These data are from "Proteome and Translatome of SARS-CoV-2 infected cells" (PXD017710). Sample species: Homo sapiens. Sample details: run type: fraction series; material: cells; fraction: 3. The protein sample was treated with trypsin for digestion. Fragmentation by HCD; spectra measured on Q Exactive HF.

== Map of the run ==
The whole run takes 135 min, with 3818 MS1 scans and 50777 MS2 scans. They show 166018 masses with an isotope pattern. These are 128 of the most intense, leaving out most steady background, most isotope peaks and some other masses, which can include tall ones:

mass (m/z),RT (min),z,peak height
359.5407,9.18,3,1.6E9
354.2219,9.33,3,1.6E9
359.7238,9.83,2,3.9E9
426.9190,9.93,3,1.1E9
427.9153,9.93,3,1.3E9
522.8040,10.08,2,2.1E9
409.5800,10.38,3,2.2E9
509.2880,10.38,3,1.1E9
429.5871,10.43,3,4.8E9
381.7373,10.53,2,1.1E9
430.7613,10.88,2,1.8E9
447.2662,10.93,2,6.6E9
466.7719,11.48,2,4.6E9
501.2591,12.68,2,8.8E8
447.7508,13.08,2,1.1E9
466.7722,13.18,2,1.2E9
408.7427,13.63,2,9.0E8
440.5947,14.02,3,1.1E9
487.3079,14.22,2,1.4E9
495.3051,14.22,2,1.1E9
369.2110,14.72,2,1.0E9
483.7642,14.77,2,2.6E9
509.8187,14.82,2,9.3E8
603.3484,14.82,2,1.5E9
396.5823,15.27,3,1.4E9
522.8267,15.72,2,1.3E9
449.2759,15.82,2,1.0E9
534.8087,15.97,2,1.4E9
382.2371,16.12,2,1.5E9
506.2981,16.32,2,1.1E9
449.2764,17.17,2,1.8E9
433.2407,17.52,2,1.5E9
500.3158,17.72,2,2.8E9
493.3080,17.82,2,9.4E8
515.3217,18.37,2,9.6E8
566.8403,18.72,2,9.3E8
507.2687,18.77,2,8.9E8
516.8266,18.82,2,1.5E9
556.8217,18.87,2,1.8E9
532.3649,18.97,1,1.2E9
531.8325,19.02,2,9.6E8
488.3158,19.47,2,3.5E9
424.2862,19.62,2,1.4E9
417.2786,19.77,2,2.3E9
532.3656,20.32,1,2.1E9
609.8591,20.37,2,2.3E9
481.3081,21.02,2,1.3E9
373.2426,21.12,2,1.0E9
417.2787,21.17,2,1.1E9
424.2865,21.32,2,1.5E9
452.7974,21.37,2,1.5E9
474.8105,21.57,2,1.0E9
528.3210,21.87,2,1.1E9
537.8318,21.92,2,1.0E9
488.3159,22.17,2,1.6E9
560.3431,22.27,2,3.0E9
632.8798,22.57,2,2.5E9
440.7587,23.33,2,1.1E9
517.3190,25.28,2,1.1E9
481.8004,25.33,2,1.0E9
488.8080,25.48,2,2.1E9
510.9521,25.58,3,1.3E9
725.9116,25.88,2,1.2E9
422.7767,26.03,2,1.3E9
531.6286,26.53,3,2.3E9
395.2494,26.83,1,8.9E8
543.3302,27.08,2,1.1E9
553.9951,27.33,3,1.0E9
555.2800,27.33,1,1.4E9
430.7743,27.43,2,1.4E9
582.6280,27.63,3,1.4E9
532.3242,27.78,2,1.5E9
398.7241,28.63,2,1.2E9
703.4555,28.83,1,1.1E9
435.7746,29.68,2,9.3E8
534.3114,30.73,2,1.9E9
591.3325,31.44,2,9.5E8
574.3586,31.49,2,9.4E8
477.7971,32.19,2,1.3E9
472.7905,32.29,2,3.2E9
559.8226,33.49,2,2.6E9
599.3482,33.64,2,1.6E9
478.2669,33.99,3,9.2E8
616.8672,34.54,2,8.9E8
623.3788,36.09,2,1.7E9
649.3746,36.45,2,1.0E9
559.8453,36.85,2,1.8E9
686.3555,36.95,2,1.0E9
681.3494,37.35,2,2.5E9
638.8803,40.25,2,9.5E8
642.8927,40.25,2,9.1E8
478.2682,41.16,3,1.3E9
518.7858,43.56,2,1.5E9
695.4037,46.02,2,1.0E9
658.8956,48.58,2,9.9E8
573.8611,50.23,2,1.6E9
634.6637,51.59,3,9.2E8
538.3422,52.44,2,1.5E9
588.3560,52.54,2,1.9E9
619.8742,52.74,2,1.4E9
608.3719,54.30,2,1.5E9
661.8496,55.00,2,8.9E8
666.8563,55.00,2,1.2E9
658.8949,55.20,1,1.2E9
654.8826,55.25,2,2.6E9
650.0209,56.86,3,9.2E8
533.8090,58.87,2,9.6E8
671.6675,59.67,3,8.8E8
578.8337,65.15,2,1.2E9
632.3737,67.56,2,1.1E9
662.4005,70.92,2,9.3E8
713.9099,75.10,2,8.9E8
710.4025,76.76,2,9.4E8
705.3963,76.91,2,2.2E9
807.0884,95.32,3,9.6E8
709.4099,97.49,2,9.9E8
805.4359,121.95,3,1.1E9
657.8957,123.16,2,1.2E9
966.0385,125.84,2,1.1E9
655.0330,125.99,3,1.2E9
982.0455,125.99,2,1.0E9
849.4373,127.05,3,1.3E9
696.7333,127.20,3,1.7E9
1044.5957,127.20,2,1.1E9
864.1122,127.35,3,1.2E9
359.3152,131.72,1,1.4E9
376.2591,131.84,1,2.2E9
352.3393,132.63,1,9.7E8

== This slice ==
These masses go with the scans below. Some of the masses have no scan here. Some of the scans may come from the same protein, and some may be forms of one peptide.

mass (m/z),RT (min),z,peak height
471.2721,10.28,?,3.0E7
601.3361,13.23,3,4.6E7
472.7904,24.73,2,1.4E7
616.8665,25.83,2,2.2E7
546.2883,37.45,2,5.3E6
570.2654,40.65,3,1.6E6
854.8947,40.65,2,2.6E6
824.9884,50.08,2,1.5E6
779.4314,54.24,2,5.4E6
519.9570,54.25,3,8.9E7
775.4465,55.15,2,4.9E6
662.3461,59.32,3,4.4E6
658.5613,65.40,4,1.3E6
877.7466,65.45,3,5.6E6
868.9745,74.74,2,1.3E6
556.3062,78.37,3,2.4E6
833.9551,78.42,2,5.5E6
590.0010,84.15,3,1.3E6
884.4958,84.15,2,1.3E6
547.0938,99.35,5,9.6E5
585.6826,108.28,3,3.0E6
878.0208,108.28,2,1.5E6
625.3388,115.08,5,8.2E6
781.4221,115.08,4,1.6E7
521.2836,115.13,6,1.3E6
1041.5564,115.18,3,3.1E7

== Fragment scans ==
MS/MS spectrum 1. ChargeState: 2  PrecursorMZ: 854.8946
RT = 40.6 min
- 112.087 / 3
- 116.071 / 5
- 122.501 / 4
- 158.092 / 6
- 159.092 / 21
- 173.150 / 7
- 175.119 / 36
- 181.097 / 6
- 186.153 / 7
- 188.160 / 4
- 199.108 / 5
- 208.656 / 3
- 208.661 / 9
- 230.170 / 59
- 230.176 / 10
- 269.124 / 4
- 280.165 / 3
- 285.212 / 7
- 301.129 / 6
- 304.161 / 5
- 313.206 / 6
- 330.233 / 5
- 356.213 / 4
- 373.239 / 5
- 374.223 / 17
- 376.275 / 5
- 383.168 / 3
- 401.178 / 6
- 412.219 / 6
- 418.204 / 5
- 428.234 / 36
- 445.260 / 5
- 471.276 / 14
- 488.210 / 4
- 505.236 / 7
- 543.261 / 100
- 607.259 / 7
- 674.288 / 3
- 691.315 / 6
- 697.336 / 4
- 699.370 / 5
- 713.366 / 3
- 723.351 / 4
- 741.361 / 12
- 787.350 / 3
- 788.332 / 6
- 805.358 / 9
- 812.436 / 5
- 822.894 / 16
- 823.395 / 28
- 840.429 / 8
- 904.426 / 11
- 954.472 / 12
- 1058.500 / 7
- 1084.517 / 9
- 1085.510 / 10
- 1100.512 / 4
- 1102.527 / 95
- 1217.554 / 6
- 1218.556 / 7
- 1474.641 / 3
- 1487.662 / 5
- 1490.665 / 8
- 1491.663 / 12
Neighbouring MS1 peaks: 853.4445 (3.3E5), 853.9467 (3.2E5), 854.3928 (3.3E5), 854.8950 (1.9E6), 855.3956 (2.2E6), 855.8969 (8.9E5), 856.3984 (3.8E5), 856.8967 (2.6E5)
Peak labels: 175.119 y1 +R | 304.161 y2 +E | 418.204 y3 +N | 505.236 y4 +S | 691.315 y5 +W | 1102.527 y9 | 1217.554 y10 +D | 607.259 b3 +[+229.1629]-M[+15.9949]DD | 805.358 b5 +PT | 904.426 b6 +V | 158.092 y1-NH3 | 401.178 y3-NH3 | 488.210 y4-NH3 | 674.288 y5-NH3 | 788.332 y6-NH3 | 1084.517 y9-H2O | 428.234 b2-CH4SO | 543.261 b3-CH4SO | 741.361 b5-CH4SO | 787.350 b5-H2O | 840.429 b6-CH4SO | 954.472 b7-CH4SO | 822.894 p-CH4SO^2+ | 181.097 internal PT-H2O | 199.108 internal PT | 301.129 internal NW | 412.219 internal PTVN | 112.087 Imm-R-NH3 | 159.092 Imm-W | 230.170 tag ion | 823.395 p-CH4SO^2+ isotope | 1218.556 y10 isotope
Putative peptide: [+229.1629]-M[+15.9949]DDPTVNWSNER
Posterior probability: 0.99
Source protein: Eukaryotic peptide chain release factor GTP-binding subunit ERF3A (GSPT1, P15170)

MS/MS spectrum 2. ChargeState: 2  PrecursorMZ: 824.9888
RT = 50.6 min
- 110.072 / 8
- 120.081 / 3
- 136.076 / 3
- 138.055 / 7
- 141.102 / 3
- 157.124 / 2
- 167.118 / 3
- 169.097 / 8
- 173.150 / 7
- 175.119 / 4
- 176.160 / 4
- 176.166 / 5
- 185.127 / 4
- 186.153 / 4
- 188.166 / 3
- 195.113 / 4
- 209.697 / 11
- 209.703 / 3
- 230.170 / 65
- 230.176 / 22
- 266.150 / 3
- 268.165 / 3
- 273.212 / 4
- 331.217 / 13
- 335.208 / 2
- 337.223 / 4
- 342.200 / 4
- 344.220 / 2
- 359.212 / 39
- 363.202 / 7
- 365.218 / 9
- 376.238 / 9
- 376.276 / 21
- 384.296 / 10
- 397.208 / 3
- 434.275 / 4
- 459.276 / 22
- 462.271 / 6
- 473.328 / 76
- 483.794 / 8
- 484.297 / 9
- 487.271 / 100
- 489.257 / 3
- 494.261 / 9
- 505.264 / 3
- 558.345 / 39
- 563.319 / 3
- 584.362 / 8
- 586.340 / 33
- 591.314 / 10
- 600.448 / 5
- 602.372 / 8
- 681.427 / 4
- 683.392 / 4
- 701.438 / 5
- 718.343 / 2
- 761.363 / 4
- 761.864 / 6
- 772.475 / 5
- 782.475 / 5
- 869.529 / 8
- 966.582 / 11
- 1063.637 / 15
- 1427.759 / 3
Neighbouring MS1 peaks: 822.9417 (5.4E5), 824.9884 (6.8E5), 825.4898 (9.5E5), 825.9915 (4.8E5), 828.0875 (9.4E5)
Peak labels: 376.276 y1 +K[+229.1629] | 473.328 y2 +P | 602.372 y3 +E | 701.438 y4 +V | 772.475 y5 +A | 869.529 y6 +P | 966.582 y7 +P | 483.794 y7^2+ | 1063.637 y8 +P | 359.212 b1 +[+229.1629]-E | 487.271 b2 +Q | 586.340 b3 +V | 683.392 b4 +P | 584.362 y3-H2O | 331.217 a1 | 459.276 a2 | 558.345 a3 | 141.102 internal PA-CO | 167.118 internal PP-CO | 169.097 internal PA | 195.113 internal PP | 266.150 internal PPA | 268.165 internal PAV | 363.202 internal PPPA | 365.218 internal PPAV | 397.208 internal PAVE | 462.271 internal PPPAV | 494.261 internal PPAVE | 591.314 internal PPPAVE | 230.170 tag ion | 484.297 y7^2+ isotope
Putative peptide: [+229.1629]-EQVPPPAVEPK[+229.1629]
Posterior probability: 0.99
Source protein: Transmembrane protein 214 (TMEM214, Q6NUQ4)

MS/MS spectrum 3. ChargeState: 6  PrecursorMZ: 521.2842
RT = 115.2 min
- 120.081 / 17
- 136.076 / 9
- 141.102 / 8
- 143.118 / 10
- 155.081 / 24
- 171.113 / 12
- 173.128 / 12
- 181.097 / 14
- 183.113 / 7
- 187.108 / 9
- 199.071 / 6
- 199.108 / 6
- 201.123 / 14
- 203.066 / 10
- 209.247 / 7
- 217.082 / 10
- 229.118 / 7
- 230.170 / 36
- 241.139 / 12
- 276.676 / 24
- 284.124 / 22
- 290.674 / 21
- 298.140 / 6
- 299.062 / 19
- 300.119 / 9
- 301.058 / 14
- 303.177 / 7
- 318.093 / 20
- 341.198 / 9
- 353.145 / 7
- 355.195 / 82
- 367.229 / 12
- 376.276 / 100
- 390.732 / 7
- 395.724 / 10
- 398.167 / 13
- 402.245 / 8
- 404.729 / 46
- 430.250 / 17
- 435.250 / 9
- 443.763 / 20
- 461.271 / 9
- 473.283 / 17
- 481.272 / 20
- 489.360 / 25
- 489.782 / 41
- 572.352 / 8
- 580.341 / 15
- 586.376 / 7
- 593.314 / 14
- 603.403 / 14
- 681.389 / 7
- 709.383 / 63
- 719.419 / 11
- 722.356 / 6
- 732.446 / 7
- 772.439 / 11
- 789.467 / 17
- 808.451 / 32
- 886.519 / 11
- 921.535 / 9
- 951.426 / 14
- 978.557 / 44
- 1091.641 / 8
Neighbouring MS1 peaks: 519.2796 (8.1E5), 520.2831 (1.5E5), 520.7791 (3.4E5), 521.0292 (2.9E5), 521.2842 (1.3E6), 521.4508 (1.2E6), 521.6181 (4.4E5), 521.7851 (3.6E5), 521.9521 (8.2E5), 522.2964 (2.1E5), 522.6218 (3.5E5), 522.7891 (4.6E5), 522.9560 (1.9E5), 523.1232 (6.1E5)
Peak labels: 376.276 y1 +K[+229.1629] | 489.360 y2 +L | 603.403 y3 +N | 732.446 y4 +E | 789.467 y5 +G | 886.519 y6 +P | 443.763 y6^2+ | 367.229 b1 +[+229.1629]-H | 481.272 b2 +N | 241.139 b2^2+ | 580.341 b3 +V | 290.674 b3^2+ | 709.383 b4 +E | 355.195 b4^2+ | 808.451 b5 +V | 404.729 b5^2+ | 921.535 b6 +L | 461.271 b6^2+ | 978.557 b7 +G | 489.782 b7^2+ | 1091.641 b8 +I | 586.376 y3-NH3 | 772.439 y5-NH3 | 435.250 y6-NH3^2+ | 395.724 b5-H2O^2+ | 681.389 a4 | 143.118 internal LG-CO | 155.081 internal PG | 171.113 internal LG | 173.128 internal LS-CO | 183.113 internal LS-H2O | 199.071 internal TD-H2O | 201.123 internal LS | 203.066 internal SD | 217.082 internal TD | 229.118 internal VE | 284.124 internal PGE | 318.093 internal SDD | 398.167 internal PGEN | 230.170 tag ion
Putative peptide: [+229.1629]-HNVEVLGILSDDVETDTVAPGENLK[+229.1629]
Posterior probability: 0.99
Source protein: Eukaryotic peptide chain release factor GTP-binding subunit ERF3A (GSPT1, P15170)

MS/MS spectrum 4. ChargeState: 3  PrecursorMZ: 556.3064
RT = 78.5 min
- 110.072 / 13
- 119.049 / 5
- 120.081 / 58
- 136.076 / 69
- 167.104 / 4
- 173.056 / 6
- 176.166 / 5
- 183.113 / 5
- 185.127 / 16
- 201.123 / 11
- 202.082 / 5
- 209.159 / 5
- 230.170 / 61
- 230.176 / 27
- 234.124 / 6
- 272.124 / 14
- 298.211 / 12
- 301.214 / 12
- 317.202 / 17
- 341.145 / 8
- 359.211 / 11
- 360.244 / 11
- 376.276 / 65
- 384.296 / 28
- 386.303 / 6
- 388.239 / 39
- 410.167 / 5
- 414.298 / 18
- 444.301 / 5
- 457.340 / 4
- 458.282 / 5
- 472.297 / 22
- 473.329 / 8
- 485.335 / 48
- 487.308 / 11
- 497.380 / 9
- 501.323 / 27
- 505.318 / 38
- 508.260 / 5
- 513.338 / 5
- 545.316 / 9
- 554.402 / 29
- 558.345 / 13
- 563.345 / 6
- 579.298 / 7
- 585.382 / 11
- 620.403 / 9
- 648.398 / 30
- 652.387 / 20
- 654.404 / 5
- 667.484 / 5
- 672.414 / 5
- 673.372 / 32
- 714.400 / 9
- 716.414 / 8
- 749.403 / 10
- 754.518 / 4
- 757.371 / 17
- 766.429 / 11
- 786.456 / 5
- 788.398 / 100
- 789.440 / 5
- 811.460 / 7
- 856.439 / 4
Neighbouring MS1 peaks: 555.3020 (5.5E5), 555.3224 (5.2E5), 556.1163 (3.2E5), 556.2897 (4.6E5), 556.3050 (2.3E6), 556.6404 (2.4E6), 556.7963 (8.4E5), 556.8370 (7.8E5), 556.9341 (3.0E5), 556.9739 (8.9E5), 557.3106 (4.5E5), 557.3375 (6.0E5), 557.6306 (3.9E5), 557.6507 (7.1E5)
Peak labels: 376.276 y1 +K[+229.1629] | 505.318 y2 +E | 652.387 y3 +F | 766.429 y4 +N | 317.202 b1 +[+229.1629]-S | 388.239 b2 +A | 501.323 b3 +L | 558.345 b4 +G | 673.372 b5 +D | 788.398 b6 +D | 487.308 y2-H2O | 749.403 y4-NH3 | 360.244 a2 | 473.329 a3 | 173.056 internal GD | 185.127 internal AL | 120.081 Imm-F | 230.170 tag ion
Putative peptide: [+229.1629]-SALGDDINFEK[+229.1629]
Posterior probability: 0.99
Source protein: Serum response factor-binding protein 1 (SRFBP1, Q8NEF9)

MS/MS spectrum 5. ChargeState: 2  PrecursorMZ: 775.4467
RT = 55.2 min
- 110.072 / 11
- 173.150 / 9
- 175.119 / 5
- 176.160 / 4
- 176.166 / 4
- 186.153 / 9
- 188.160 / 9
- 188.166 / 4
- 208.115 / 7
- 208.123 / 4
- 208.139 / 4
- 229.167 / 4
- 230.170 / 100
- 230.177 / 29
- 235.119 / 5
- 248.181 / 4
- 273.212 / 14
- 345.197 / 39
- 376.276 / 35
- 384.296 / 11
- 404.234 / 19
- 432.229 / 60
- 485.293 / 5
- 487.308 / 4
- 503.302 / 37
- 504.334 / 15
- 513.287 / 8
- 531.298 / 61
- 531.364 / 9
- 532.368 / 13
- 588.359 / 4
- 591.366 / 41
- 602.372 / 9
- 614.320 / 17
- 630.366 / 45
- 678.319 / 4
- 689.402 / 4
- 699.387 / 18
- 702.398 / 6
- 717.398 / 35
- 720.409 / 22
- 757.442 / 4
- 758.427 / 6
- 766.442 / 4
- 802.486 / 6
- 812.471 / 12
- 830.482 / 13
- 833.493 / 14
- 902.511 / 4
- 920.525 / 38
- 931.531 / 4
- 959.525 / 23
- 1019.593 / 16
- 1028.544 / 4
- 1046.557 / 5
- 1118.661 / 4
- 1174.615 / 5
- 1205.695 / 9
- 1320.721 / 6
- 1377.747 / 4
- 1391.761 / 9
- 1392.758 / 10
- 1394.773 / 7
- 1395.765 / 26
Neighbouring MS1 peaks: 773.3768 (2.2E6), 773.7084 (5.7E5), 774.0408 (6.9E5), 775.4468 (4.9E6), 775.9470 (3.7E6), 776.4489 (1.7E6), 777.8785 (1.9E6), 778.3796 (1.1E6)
Peak labels: 376.276 y1 +K[+229.1629] | 504.334 y2 +Q | 591.366 y3 +S | 720.409 y4 +E | 833.493 y5 +L | 920.525 y6 +S | 1019.593 y7 +V | 1118.661 y8 +V | 1205.695 y9 +S | 345.197 b1 +[+229.1629]-D | 432.229 b2 +S | 531.298 b3 +V | 630.366 b4 +V | 717.398 b5 +S | 830.482 b6 +L | 959.525 b7 +E | 1046.557 b8 +S | 1174.615 b9 +Q | 487.308 y2-NH3 | 702.398 y4-H2O | 902.511 y6-H2O | 513.287 b3-H2O | 699.387 b5-H2O | 812.471 b6-H2O | 1028.544 b8-H2O | 404.234 a2 | 503.302 a3 | 602.372 a4 | 689.402 a5 | 802.486 a6 | 931.531 a7 | 766.442 p-H2O^2+ | 230.170 tag ion
Putative peptide: [+229.1629]-DSVVSLESQK[+229.1629]
Posterior probability: 0.99
Source protein: Serum response factor-binding protein 1 (SRFBP1, Q8NEF9)

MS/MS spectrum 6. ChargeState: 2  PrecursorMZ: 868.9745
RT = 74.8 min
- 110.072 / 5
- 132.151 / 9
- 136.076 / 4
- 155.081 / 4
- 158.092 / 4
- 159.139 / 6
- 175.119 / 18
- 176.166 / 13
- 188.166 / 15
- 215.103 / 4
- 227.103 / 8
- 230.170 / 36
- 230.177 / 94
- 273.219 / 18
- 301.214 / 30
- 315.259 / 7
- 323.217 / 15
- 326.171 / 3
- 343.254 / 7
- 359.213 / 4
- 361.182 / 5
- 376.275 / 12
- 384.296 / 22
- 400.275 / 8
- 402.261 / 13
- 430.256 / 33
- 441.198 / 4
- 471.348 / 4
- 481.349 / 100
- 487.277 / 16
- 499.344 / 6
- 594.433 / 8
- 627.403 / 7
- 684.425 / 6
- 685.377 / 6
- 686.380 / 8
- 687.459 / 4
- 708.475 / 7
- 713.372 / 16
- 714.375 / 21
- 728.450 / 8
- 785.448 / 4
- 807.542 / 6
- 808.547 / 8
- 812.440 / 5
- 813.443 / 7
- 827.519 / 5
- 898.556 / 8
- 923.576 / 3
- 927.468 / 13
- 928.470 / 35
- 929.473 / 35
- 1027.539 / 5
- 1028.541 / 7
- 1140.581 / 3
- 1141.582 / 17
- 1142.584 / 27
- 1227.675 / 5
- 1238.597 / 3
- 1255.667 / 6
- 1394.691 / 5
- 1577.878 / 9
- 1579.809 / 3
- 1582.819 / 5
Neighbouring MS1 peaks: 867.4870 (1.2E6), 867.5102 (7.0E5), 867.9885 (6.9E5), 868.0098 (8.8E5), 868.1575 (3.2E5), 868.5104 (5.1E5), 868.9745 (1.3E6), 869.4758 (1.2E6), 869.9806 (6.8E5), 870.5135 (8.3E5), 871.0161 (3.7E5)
Peak labels: 175.119 y1 +R | 361.182 y3 +AD | 1238.597 y11 | 1394.691 y13 +GV | 343.254 b1 +[+229.1629]-L | 400.275 b2 +G | 499.344 b3 +V | 627.403 b4 +Q | 728.450 b5 +T | 827.519 b6 +V | 898.556 b7 +A | 158.092 y1-NH3 | 315.259 a1 | 471.348 a3 | 136.076 Imm-Y | 230.170 tag ion
Putative peptide: [+229.1629]-LGVQTVAVYSEADR
Posterior probability: 0.90
Source protein: Methylcrotonoyl-CoA carboxylase subunit alpha, mitochondrial (MCCC1, Q96RQ3)

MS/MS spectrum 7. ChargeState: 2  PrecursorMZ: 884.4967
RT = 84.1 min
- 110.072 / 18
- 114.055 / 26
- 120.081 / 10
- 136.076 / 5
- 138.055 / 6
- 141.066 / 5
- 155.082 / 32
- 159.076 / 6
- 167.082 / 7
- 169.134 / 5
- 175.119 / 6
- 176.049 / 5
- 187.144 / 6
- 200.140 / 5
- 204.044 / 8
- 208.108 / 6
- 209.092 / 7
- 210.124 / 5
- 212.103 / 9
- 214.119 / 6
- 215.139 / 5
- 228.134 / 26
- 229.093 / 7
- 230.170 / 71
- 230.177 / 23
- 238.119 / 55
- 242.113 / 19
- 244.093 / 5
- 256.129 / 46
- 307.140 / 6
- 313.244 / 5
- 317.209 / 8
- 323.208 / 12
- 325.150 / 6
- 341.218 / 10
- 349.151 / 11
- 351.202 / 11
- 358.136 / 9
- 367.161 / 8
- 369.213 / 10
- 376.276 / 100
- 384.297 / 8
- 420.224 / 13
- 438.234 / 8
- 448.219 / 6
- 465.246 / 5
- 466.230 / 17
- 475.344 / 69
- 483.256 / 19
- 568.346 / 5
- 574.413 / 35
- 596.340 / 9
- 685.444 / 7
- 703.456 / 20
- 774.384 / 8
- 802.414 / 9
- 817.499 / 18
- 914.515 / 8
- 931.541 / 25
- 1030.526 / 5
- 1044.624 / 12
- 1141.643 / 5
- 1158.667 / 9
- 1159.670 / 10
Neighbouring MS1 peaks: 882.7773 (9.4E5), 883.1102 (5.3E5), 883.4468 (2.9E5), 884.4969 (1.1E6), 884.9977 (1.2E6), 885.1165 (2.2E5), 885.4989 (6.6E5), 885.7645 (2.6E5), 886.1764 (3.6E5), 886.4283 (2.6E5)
Peak labels: 376.276 y1 +K[+229.1629] | 475.344 y2 +V | 574.413 y3 +V | 703.456 y4 +E | 817.499 y5 +N | 931.541 y6 +N | 1044.624 y7 +L | 1158.667 y8 +N | 114.055 b1 +[+42.0106]-A | 242.113 b2 +Q | 685.444 y4-H2O | 914.515 y6-NH3 | 1141.643 y8-NH3 | 214.119 a2 | 238.119 internal PGT-H2O | 256.129 internal PGT | 341.218 internal LNL | 358.136 internal NNE | 369.213 internal PGTL | 483.256 internal PGTLN | 596.340 internal PGTLNL | 230.170 tag ion | 1159.670 y8 isotope
Putative peptide: [+42.0106]-AQPGTLNLNNEVVK[+229.1629]
Posterior probability: 0.99
Source protein: Serum response factor-binding protein 1 (SRFBP1, Q8NEF9)

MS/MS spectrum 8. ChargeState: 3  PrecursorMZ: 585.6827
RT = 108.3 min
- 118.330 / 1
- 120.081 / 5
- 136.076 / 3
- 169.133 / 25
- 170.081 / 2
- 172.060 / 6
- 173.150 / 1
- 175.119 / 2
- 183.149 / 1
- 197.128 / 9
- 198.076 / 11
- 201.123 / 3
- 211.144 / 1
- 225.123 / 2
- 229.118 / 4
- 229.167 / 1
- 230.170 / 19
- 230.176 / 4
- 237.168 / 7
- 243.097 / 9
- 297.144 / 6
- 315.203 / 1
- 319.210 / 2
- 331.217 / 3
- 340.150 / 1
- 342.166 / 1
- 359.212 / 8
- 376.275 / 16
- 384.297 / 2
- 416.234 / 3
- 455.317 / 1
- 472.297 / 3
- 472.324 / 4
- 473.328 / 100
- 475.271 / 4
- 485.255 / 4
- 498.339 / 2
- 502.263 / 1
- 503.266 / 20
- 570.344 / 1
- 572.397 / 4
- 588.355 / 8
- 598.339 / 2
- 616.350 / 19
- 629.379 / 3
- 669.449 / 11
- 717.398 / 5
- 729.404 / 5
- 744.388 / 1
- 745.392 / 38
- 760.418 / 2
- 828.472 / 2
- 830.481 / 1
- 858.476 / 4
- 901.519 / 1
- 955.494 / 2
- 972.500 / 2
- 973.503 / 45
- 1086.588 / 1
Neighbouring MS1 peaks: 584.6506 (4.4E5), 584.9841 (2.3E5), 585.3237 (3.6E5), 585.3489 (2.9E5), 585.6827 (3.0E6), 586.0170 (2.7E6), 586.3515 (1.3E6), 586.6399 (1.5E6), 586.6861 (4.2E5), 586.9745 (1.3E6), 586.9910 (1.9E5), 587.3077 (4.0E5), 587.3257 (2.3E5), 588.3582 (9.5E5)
Peak labels: 376.275 y1 +K[+229.1629] | 473.328 y2 +P | 237.168 y2^2+ | 572.397 y3 +V | 669.449 y4 +P | 570.344 y8^2+ | 359.212 b1 +[+229.1629]-E | 416.234 b2 +G | 503.266 b3 +S | 616.350 b4 +I | 745.392 b5 +E | 858.476 b6 +I | 973.503 b7 +D | 1086.588 b8 +I | 455.317 y2-H2O | 485.255 b3-H2O | 598.339 b4-H2O | 955.494 b7-H2O | 331.217 a1 | 475.271 a3 | 588.355 a4 | 717.398 a5 | 830.481 a6 | 169.133 internal PV-CO | 183.149 internal IP-CO | 197.128 internal PV | 201.123 internal SI | 211.144 internal IP | 229.118 internal ID | 230.170 tag ion
Putative peptide: [+229.1629]-EGSIEIDIPVPK[+229.1629]
Posterior probability: 0.99
Source protein: Methylcrotonoyl-CoA carboxylase subunit alpha, mitochondrial (MCCC1, Q96RQ3)

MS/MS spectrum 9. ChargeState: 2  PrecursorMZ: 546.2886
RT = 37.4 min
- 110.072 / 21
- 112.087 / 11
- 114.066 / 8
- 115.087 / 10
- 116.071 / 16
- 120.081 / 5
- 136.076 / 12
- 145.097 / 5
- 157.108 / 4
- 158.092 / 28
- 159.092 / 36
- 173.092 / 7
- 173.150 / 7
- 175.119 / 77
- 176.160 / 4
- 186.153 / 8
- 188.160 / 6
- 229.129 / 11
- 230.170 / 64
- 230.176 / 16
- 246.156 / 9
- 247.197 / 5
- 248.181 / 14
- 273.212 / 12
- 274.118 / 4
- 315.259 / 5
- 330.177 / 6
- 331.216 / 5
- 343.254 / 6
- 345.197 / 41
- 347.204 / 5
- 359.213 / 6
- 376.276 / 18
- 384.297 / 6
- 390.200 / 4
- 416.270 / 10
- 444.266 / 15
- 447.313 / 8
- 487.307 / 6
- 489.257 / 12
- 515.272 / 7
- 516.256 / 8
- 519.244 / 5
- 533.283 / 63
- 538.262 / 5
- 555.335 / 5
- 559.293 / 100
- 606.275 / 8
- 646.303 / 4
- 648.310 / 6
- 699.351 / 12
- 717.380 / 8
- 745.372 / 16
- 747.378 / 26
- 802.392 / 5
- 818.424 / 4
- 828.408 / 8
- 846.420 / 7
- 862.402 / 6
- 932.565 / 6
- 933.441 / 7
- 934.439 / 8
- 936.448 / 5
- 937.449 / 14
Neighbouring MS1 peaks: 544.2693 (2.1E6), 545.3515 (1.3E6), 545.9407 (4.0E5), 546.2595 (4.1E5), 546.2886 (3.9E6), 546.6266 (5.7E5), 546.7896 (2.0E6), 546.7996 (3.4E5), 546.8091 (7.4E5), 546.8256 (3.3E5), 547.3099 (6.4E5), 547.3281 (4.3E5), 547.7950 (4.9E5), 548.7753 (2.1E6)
Peak labels: 175.119 y1 +R | 246.156 y2 +A | 347.204 y3 +T | 533.283 y4 +W | 648.310 y5 +D | 747.378 y6 +V | 345.197 b1 +[+229.1629]-D | 444.266 b2 +V | 559.293 b3 +D | 745.372 b4 +W | 846.420 b5 +T | 157.108 y1-H2O | 158.092 y1-NH3 | 229.129 y2-NH3 | 330.177 y3-NH3 | 515.272 y4-H2O | 516.256 y4-NH3 | 828.408 b5-H2O | 416.270 a2 | 717.380 a4 | 818.424 a5 | 145.097 internal TA-CO | 173.092 internal TA | 112.087 Imm-R-NH3 | 159.092 Imm-W | 230.170 tag ion
Putative peptide: [+229.1629]-DVDWTAR
Posterior probability: 0.99
Source protein: Programmed cell death protein 2-like (PDCD2L, Q9BRP1)

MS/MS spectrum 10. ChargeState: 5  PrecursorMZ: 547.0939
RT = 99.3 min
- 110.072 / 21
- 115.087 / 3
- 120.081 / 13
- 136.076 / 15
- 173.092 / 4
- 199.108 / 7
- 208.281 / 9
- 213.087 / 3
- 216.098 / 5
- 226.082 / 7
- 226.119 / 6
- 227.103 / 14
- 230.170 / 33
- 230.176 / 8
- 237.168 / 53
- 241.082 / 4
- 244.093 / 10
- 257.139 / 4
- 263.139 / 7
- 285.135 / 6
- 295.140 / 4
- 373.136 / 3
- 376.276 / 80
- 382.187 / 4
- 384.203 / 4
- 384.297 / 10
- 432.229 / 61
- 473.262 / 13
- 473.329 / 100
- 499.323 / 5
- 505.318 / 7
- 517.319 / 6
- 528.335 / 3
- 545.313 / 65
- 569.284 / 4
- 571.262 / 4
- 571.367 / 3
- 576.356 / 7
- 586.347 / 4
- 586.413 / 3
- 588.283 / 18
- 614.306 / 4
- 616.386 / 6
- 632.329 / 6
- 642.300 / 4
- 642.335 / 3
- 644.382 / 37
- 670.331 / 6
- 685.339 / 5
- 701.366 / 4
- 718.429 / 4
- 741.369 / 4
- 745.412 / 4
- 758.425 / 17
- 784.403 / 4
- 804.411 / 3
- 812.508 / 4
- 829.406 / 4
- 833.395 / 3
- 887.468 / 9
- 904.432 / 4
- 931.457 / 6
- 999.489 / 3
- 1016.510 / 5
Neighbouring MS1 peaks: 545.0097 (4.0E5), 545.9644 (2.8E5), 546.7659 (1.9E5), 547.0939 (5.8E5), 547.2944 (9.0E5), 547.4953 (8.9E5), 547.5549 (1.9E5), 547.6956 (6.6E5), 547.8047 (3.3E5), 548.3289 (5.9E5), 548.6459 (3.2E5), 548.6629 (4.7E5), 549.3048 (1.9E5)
Peak labels: none
Putative peptide: unassigned
Some peaks fit a peptide that may have been co-isolated: [+229.1629]-NEDITEPQSILAAAEK[+229.1629] [z=4] - 376.276 y1 | 505.318 y2 | 576.356 y3 | 588.283 b3 | 701.366 b4 | 718.429 y5 | 931.457 b6

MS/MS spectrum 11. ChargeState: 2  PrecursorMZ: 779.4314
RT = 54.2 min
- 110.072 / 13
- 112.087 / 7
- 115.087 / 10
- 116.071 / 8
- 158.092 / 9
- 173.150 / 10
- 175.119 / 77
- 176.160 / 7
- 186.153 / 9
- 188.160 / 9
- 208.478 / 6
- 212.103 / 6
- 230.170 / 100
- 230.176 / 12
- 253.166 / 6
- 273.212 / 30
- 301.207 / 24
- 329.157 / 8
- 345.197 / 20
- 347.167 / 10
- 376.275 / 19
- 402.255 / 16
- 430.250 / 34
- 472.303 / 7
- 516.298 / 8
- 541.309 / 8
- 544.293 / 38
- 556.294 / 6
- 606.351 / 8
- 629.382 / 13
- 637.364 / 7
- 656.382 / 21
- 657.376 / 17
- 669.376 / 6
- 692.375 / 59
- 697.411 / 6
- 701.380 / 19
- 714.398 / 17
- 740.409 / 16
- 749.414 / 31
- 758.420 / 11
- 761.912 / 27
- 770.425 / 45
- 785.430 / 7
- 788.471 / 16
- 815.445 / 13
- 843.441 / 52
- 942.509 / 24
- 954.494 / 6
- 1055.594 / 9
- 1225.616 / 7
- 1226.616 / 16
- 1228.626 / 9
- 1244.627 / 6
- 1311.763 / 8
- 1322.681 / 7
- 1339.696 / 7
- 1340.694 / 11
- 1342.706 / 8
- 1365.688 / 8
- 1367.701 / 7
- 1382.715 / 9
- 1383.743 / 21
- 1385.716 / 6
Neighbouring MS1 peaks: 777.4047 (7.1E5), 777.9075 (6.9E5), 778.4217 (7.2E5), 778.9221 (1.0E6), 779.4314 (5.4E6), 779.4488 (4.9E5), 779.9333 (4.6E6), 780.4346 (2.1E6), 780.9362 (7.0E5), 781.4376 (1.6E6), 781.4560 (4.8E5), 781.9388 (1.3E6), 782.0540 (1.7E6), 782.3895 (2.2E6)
Peak labels: 175.119 y1 +R | 347.167 y3 +GD | 301.207 b1 +[+229.1629]-A | 430.250 b2 +E | 544.293 b3 +N | 657.376 b4 +L | 714.398 b5 +G | 843.441 b6 +E | 942.509 b7 +V | 1055.594 b8 +L | 606.351 b9^2+ +R | 1383.743 b11 +GD | 692.375 b11^2+ | 158.092 y1-NH3 | 329.157 y3-H2O | 697.411 y6-H2O | 556.294 y10-NH3^2+ | 273.212 a1 | 402.255 a2 | 516.298 a3 | 629.382 a4 | 815.445 a6 | 770.425 p-H2O^2+ | 112.087 Imm-R-NH3 | 230.170 tag ion
Putative peptide: [+229.1629]-AENLGEVLRGDR
Posterior probability: 0.99
Source protein: Transmembrane 9 superfamily member 4 (TM9SF4, Q92544)

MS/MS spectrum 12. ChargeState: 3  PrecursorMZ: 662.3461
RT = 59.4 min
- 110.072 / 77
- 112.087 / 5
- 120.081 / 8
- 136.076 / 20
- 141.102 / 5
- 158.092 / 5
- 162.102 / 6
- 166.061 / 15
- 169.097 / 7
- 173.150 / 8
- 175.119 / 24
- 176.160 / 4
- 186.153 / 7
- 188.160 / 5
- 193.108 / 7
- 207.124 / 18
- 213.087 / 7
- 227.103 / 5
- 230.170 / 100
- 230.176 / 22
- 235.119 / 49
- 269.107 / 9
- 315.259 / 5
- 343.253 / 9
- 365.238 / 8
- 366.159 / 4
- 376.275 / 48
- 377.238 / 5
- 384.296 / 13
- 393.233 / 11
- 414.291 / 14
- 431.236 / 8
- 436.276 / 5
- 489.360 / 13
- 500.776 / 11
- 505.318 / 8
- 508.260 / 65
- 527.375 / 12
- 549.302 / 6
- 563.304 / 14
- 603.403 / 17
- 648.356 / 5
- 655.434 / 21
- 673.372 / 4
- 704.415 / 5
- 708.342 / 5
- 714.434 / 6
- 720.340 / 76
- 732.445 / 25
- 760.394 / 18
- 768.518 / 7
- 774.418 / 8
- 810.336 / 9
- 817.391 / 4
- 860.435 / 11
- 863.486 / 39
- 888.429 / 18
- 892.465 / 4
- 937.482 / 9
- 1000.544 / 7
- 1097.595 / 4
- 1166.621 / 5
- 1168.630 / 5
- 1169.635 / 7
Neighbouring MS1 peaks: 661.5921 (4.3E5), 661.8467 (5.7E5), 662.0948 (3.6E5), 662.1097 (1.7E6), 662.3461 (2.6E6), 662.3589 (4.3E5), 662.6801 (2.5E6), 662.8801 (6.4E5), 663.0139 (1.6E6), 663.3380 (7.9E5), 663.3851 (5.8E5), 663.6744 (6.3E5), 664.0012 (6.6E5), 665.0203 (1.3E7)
Peak labels: 376.275 y1 +K[+229.1629] | 489.360 y2 +L | 603.403 y3 +N | 732.445 y4 +E | 863.486 y5 +M | 1000.544 y6 +H | 500.776 y6^2+ | 1097.595 y7 +P | 549.302 y7^2+ | 1168.630 y8 +A | 393.233 b1 +[+229.1629]-Y | 508.260 b2 +D | 720.340 b4 +PD | 817.391 b5 +P | 888.429 b6 +A | 714.434 y4-H2O | 365.238 a1 | 860.435 a6 | 141.102 internal PA-CO | 169.097 internal PA | 207.124 internal PH-CO | 213.087 internal DP | 235.119 internal PH | 269.107 internal HM | 366.159 internal PHM | 110.072 Imm-H | 136.076 Imm-Y | 230.170 tag ion | 1169.635 y8 isotope
Putative peptide: [+229.1629]-YDPDPAPHMENLK[+229.1629]
Posterior probability: 0.99
Source protein: Kinetochore-associated protein NSL1 homolog (NSL1, Q96IY1)

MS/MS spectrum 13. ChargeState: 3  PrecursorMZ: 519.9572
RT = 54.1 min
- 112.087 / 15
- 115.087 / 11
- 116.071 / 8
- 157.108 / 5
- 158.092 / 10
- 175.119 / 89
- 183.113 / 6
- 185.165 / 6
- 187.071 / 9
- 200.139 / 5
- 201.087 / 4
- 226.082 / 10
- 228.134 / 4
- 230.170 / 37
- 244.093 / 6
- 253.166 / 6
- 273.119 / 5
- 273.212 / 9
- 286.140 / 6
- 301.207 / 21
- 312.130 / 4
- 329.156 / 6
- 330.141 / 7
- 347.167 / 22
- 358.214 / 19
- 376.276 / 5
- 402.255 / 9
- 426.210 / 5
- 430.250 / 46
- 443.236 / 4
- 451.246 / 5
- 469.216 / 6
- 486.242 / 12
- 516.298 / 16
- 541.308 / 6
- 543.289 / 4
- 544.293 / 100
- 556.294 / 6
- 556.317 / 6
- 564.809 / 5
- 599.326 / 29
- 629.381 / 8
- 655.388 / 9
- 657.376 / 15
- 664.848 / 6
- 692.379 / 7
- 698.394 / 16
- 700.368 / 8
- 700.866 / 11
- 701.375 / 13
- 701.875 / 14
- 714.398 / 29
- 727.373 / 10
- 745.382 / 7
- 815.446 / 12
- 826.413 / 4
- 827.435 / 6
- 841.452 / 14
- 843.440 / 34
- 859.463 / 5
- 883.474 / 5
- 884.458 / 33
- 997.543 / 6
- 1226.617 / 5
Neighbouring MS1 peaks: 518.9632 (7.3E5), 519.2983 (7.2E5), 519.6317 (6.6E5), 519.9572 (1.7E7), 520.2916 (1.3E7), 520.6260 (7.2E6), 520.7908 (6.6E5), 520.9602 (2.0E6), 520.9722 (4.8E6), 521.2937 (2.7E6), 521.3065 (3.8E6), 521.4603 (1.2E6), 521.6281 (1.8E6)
Same neutral mass as scan 11, in a different charge state and at about the same time. The peaks in common include that scan's b2, b3, b4, b5, b6, b11^2+, y1 and y3.
Peak labels: 175.119 y1 +R | 347.167 y3 +GD | 358.214 y6^2+ +VLR | 451.246 y8^2+ +GE | 564.809 y10^2+ +NL | 301.207 b1 +[+229.1629]-A | 430.250 b2 +E | 544.293 b3 +N | 657.376 b4 +L | 714.398 b5 +G | 843.440 b6 +E | 692.379 b11^2+ | 157.108 y1-H2O | 158.092 y1-NH3 | 273.119 y2-NH3 | 329.156 y3-H2O | 330.141 y3-NH3 | 486.242 y4-NH3 | 599.326 y5-NH3 | 698.394 y6-NH3 | 827.435 y7-NH3 | 883.474 y8-H2O | 884.458 y8-NH3 | 997.543 y9-NH3 | 556.294 y10-NH3^2+ | 826.413 b6-NH3 | 273.212 a1 | 402.255 a2 | 516.298 a3 | 629.381 a4 | 815.446 a6 | 187.071 internal GE | 200.139 internal NL-CO | 226.082 internal EN-H2O | 228.134 internal NL | 244.093 internal EN | 286.140 internal GEV | 112.087 Imm-R-NH3 | 230.170 tag ion
Putative peptide: [+229.1629]-AENLGEVLRGDR
Posterior probability: 0.99
Source protein: Transmembrane 9 superfamily member 4 (TM9SF4, Q92544)

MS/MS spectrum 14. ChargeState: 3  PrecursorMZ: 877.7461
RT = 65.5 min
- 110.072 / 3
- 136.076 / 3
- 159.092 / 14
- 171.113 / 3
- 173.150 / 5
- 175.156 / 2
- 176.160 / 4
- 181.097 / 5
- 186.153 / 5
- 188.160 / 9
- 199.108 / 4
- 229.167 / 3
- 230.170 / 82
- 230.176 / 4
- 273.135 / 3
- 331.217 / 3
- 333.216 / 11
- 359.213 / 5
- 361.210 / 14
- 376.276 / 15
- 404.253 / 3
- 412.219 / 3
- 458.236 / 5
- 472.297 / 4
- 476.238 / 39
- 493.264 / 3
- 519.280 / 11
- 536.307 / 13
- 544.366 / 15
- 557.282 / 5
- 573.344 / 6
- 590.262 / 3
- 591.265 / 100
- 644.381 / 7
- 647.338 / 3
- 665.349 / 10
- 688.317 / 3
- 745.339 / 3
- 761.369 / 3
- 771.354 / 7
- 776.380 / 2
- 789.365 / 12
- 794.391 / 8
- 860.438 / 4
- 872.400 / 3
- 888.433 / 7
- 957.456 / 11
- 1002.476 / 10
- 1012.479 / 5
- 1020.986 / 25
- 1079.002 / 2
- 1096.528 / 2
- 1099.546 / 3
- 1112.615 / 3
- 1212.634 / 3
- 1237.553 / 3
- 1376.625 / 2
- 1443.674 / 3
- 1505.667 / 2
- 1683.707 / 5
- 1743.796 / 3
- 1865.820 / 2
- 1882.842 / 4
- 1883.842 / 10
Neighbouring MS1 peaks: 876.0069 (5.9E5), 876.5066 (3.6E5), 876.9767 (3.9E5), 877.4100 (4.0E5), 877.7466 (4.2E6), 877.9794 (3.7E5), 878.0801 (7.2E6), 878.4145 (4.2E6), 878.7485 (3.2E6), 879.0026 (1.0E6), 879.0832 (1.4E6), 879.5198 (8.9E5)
Peak labels: 376.276 y1 +K[+229.1629] | 536.307 y2 +C[+57.0215] | 665.349 y3 +E | 794.391 y4 +E | 957.456 y5 +Y | 557.282 y6^2+ +R | 1443.674 y9 +SNE | 1743.796 y11 +NW | 872.400 y11^2+ | 1020.986 y14^2+ +PTV | 361.210 b1 +[+229.1629]-M | 476.238 b2 +D | 591.265 b3 +D | 688.317 b4 +P | 789.365 b5 +T | 888.433 b6 +V | 1002.476 b7 +N | 519.280 y2-NH3 | 647.338 y3-H2O | 776.380 y4-H2O | 1096.528 y6-NH3 | 1012.479 y14-NH3^2+ | 771.354 b5-H2O | 333.216 a1 | 761.369 a5 | 860.438 a6 | 171.113 internal PT-CO | 181.097 internal PT-H2O | 199.108 internal PT | 412.219 internal PTVN | 136.076 Imm-Y | 159.092 Imm-W | 230.170 tag ion
Putative peptide: [+229.1629]-MDDPTVNWSNERYEEC[+57.0215]K[+229.1629]
Posterior probability: 0.99
Source protein: Eukaryotic peptide chain release factor GTP-binding subunit ERF3A (GSPT1, P15170)
Probable co-eluting peptide: [+229.1629]-ELTAPDENIPAK[+229.1629] [z=2] - 472.297 b2 | 544.366 y3 | 573.344 b3 | 644.381 b4 | 1099.546 b8 | 1112.615 y8 | 1212.634 b9

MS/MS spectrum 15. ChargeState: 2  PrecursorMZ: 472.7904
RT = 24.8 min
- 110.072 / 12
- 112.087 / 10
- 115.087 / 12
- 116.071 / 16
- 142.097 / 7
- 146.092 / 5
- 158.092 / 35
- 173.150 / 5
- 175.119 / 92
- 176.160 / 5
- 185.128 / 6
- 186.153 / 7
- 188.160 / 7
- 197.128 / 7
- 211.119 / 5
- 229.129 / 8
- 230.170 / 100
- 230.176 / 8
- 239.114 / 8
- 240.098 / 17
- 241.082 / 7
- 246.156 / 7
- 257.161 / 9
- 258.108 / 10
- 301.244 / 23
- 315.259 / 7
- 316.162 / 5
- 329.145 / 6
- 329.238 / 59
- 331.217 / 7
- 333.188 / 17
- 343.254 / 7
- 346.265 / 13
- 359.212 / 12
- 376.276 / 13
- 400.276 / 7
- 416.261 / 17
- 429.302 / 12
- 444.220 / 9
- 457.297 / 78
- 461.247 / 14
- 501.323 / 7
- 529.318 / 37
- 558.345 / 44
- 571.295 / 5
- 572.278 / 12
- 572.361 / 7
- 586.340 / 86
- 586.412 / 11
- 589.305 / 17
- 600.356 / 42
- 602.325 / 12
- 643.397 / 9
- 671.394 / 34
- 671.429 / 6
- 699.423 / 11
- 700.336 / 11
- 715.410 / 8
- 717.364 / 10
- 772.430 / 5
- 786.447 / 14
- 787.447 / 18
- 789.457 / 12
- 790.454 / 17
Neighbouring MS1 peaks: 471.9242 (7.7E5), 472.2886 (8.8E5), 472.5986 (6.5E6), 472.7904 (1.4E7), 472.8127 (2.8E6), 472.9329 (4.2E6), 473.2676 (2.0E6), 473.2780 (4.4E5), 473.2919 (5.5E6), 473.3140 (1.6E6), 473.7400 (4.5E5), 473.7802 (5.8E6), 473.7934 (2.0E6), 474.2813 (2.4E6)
Peak labels: 175.119 y1 +R | 416.261 y4 +AAV | 602.325 y6 +GE | 343.254 b1 +[+229.1629]-L | 400.276 b2 +G | 529.318 b3 +E | 600.356 b4 +A | 671.394 b5 +A | 158.092 y1-NH3 | 257.161 y2-NH3 | 315.259 a1 | 501.323 a3 | 572.361 a4 | 643.397 a5 | 240.098 internal GEA-H2O | 258.108 internal GEA | 329.145 internal GEAA | 112.087 Imm-R-NH3 | 230.170 tag ion
Putative peptide: [+229.1629]-LGEAAVR
Posterior probability: 0.98
Source protein: Methylcrotonoyl-CoA carboxylase subunit alpha, mitochondrial (MCCC1, Q96RQ3)

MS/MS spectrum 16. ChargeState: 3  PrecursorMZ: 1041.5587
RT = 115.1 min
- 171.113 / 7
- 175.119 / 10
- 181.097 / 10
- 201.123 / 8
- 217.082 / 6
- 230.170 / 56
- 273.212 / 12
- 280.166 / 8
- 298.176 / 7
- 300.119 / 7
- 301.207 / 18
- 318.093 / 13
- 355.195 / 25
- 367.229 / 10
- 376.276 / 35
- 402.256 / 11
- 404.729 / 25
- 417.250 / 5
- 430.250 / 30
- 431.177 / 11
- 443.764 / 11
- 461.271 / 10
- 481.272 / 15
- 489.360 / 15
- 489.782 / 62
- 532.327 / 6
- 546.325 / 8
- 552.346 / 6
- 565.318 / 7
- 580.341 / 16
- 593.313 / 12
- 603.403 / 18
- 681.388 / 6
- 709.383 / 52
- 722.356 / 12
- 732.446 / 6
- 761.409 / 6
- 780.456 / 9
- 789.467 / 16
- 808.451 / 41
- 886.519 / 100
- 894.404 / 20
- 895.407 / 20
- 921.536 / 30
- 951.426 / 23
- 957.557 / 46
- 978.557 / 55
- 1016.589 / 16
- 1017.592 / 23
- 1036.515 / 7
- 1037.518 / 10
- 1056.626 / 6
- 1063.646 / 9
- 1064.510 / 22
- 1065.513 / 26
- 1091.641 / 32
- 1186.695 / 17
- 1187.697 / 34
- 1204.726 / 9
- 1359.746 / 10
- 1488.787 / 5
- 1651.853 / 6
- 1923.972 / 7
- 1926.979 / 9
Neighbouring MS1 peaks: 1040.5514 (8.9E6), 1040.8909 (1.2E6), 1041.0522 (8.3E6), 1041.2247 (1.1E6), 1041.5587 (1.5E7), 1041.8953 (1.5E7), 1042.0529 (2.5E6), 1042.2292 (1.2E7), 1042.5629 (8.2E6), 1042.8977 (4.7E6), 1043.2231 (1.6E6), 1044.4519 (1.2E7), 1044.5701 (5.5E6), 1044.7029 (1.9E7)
The same neutral mass as scan 3, at another charge and at about the same time. The peaks in common include scan 3's b8, y1, y2, y3, y4, y5, y6 and y6^2+.
Peak labels: 376.276 y1 +K[+229.1629] | 489.360 y2 +L | 603.403 y3 +N | 732.446 y4 +E | 789.467 y5 +G | 886.519 y6 +P | 443.764 y6^2+ | 957.557 y7 +A | 1056.626 y8 +V | 367.229 b1 +[+229.1629]-H | 481.272 b2 +N | 580.341 b3 +V | 709.383 b4 +E | 355.195 b4^2+ | 808.451 b5 +V | 404.729 b5^2+ | 921.536 b6 +L | 461.271 b6^2+ | 978.557 b7 +G | 489.782 b7^2+ | 1091.641 b8 +I | 546.325 b8^2+ | 1204.726 b9 +L | 761.409 b12^2+ +SDD | 1187.697 b9-NH3 | 552.346 a3 | 681.388 a4 | 780.456 a5 | 1063.646 a8 | 171.113 internal LG | 201.123 internal LS | 217.082 internal TD | 318.093 internal SDD | 431.177 internal LSDD | 230.170 tag ion
Putative peptide: [+229.1629]-HNVEVLGILSDDVETDTVAPGENLK[+229.1629]
Posterior probability: 0.99
Source protein: Eukaryotic peptide chain release factor GTP-binding subunit ERF3A (GSPT1, P15170)

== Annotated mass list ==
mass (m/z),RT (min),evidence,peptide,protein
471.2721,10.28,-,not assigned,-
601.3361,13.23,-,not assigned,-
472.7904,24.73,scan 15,[+229.1629]-LGEAAVR,MCCC1
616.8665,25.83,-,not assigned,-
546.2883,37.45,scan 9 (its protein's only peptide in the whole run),[+229.1629]-DVDWTAR,PDCD2L (rests on one peptide)
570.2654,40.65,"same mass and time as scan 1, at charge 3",[+229.1629]-M[+15.9949]DDPTVNWSNER,GSPT1
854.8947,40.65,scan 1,[+229.1629]-M[+15.9949]DDPTVNWSNER,GSPT1
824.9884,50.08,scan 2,[+229.1629]-EQVPPPAVEPK[+229.1629],TMEM214
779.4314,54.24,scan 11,[+229.1629]-AENLGEVLRGDR,TM9SF4
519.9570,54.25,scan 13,[+229.1629]-AENLGEVLRGDR,TM9SF4
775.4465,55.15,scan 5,[+229.1629]-DSVVSLESQK[+229.1629],SRFBP1
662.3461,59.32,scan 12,[+229.1629]-YDPDPAPHMENLK[+229.1629],NSL1
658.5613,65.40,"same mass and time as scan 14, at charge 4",[+229.1629]-MDDPTVNWSNERYEEC[+57.0215]K[+229.1629],GSPT1
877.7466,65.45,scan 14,[+229.1629]-MDDPTVNWSNERYEEC[+57.0215]K[+229.1629],GSPT1
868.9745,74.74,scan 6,[+229.1629]-LGVQTVAVYSEADR,MCCC1
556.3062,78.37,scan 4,[+229.1629]-SALGDDINFEK[+229.1629],SRFBP1
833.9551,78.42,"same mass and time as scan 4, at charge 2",[+229.1629]-SALGDDINFEK[+229.1629],SRFBP1
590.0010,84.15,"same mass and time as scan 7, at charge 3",[+42.0106]-AQPGTLNLNNEVVK[+229.1629],SRFBP1
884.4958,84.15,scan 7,[+42.0106]-AQPGTLNLNNEVVK[+229.1629],SRFBP1
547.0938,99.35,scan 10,not assigned,-
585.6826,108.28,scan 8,[+229.1629]-EGSIEIDIPVPK[+229.1629],MCCC1
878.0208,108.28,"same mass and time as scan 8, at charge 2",[+229.1629]-EGSIEIDIPVPK[+229.1629],MCCC1
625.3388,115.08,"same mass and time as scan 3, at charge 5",[+229.1629]-HNVEVLGILSDDVETDTVAPGENLK[+229.1629],GSPT1
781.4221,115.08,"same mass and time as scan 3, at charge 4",[+229.1629]-HNVEVLGILSDDVETDTVAPGENLK[+229.1629],GSPT1
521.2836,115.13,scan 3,[+229.1629]-HNVEVLGILSDDVETDTVAPGENLK[+229.1629],GSPT1
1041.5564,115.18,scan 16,[+229.1629]-HNVEVLGILSDDVETDTVAPGENLK[+229.1629],GSPT1

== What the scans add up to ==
- Scans 1, 3, 14 and 16: 3 peptides of Eukaryotic peptide chain release factor GTP-binding subunit ERF3A (GSPT1, P15170). These scans cover residues 222-238 and 339-363 of its 499 residues.
- Scans 4, 5 and 7: 3 peptides of Serum response factor-binding protein 1 (SRFBP1, Q8NEF9). These scans cover residues 2-15, 76-86 and 211-220 of its 429 residues.
- Scans 6, 8 and 15: 3 peptides of Methylcrotonoyl-CoA carboxylase subunit alpha, mitochondrial (MCCC1, Q96RQ3). These scans cover residues 71-84, 302-308 and 624-635 of its 725 residues.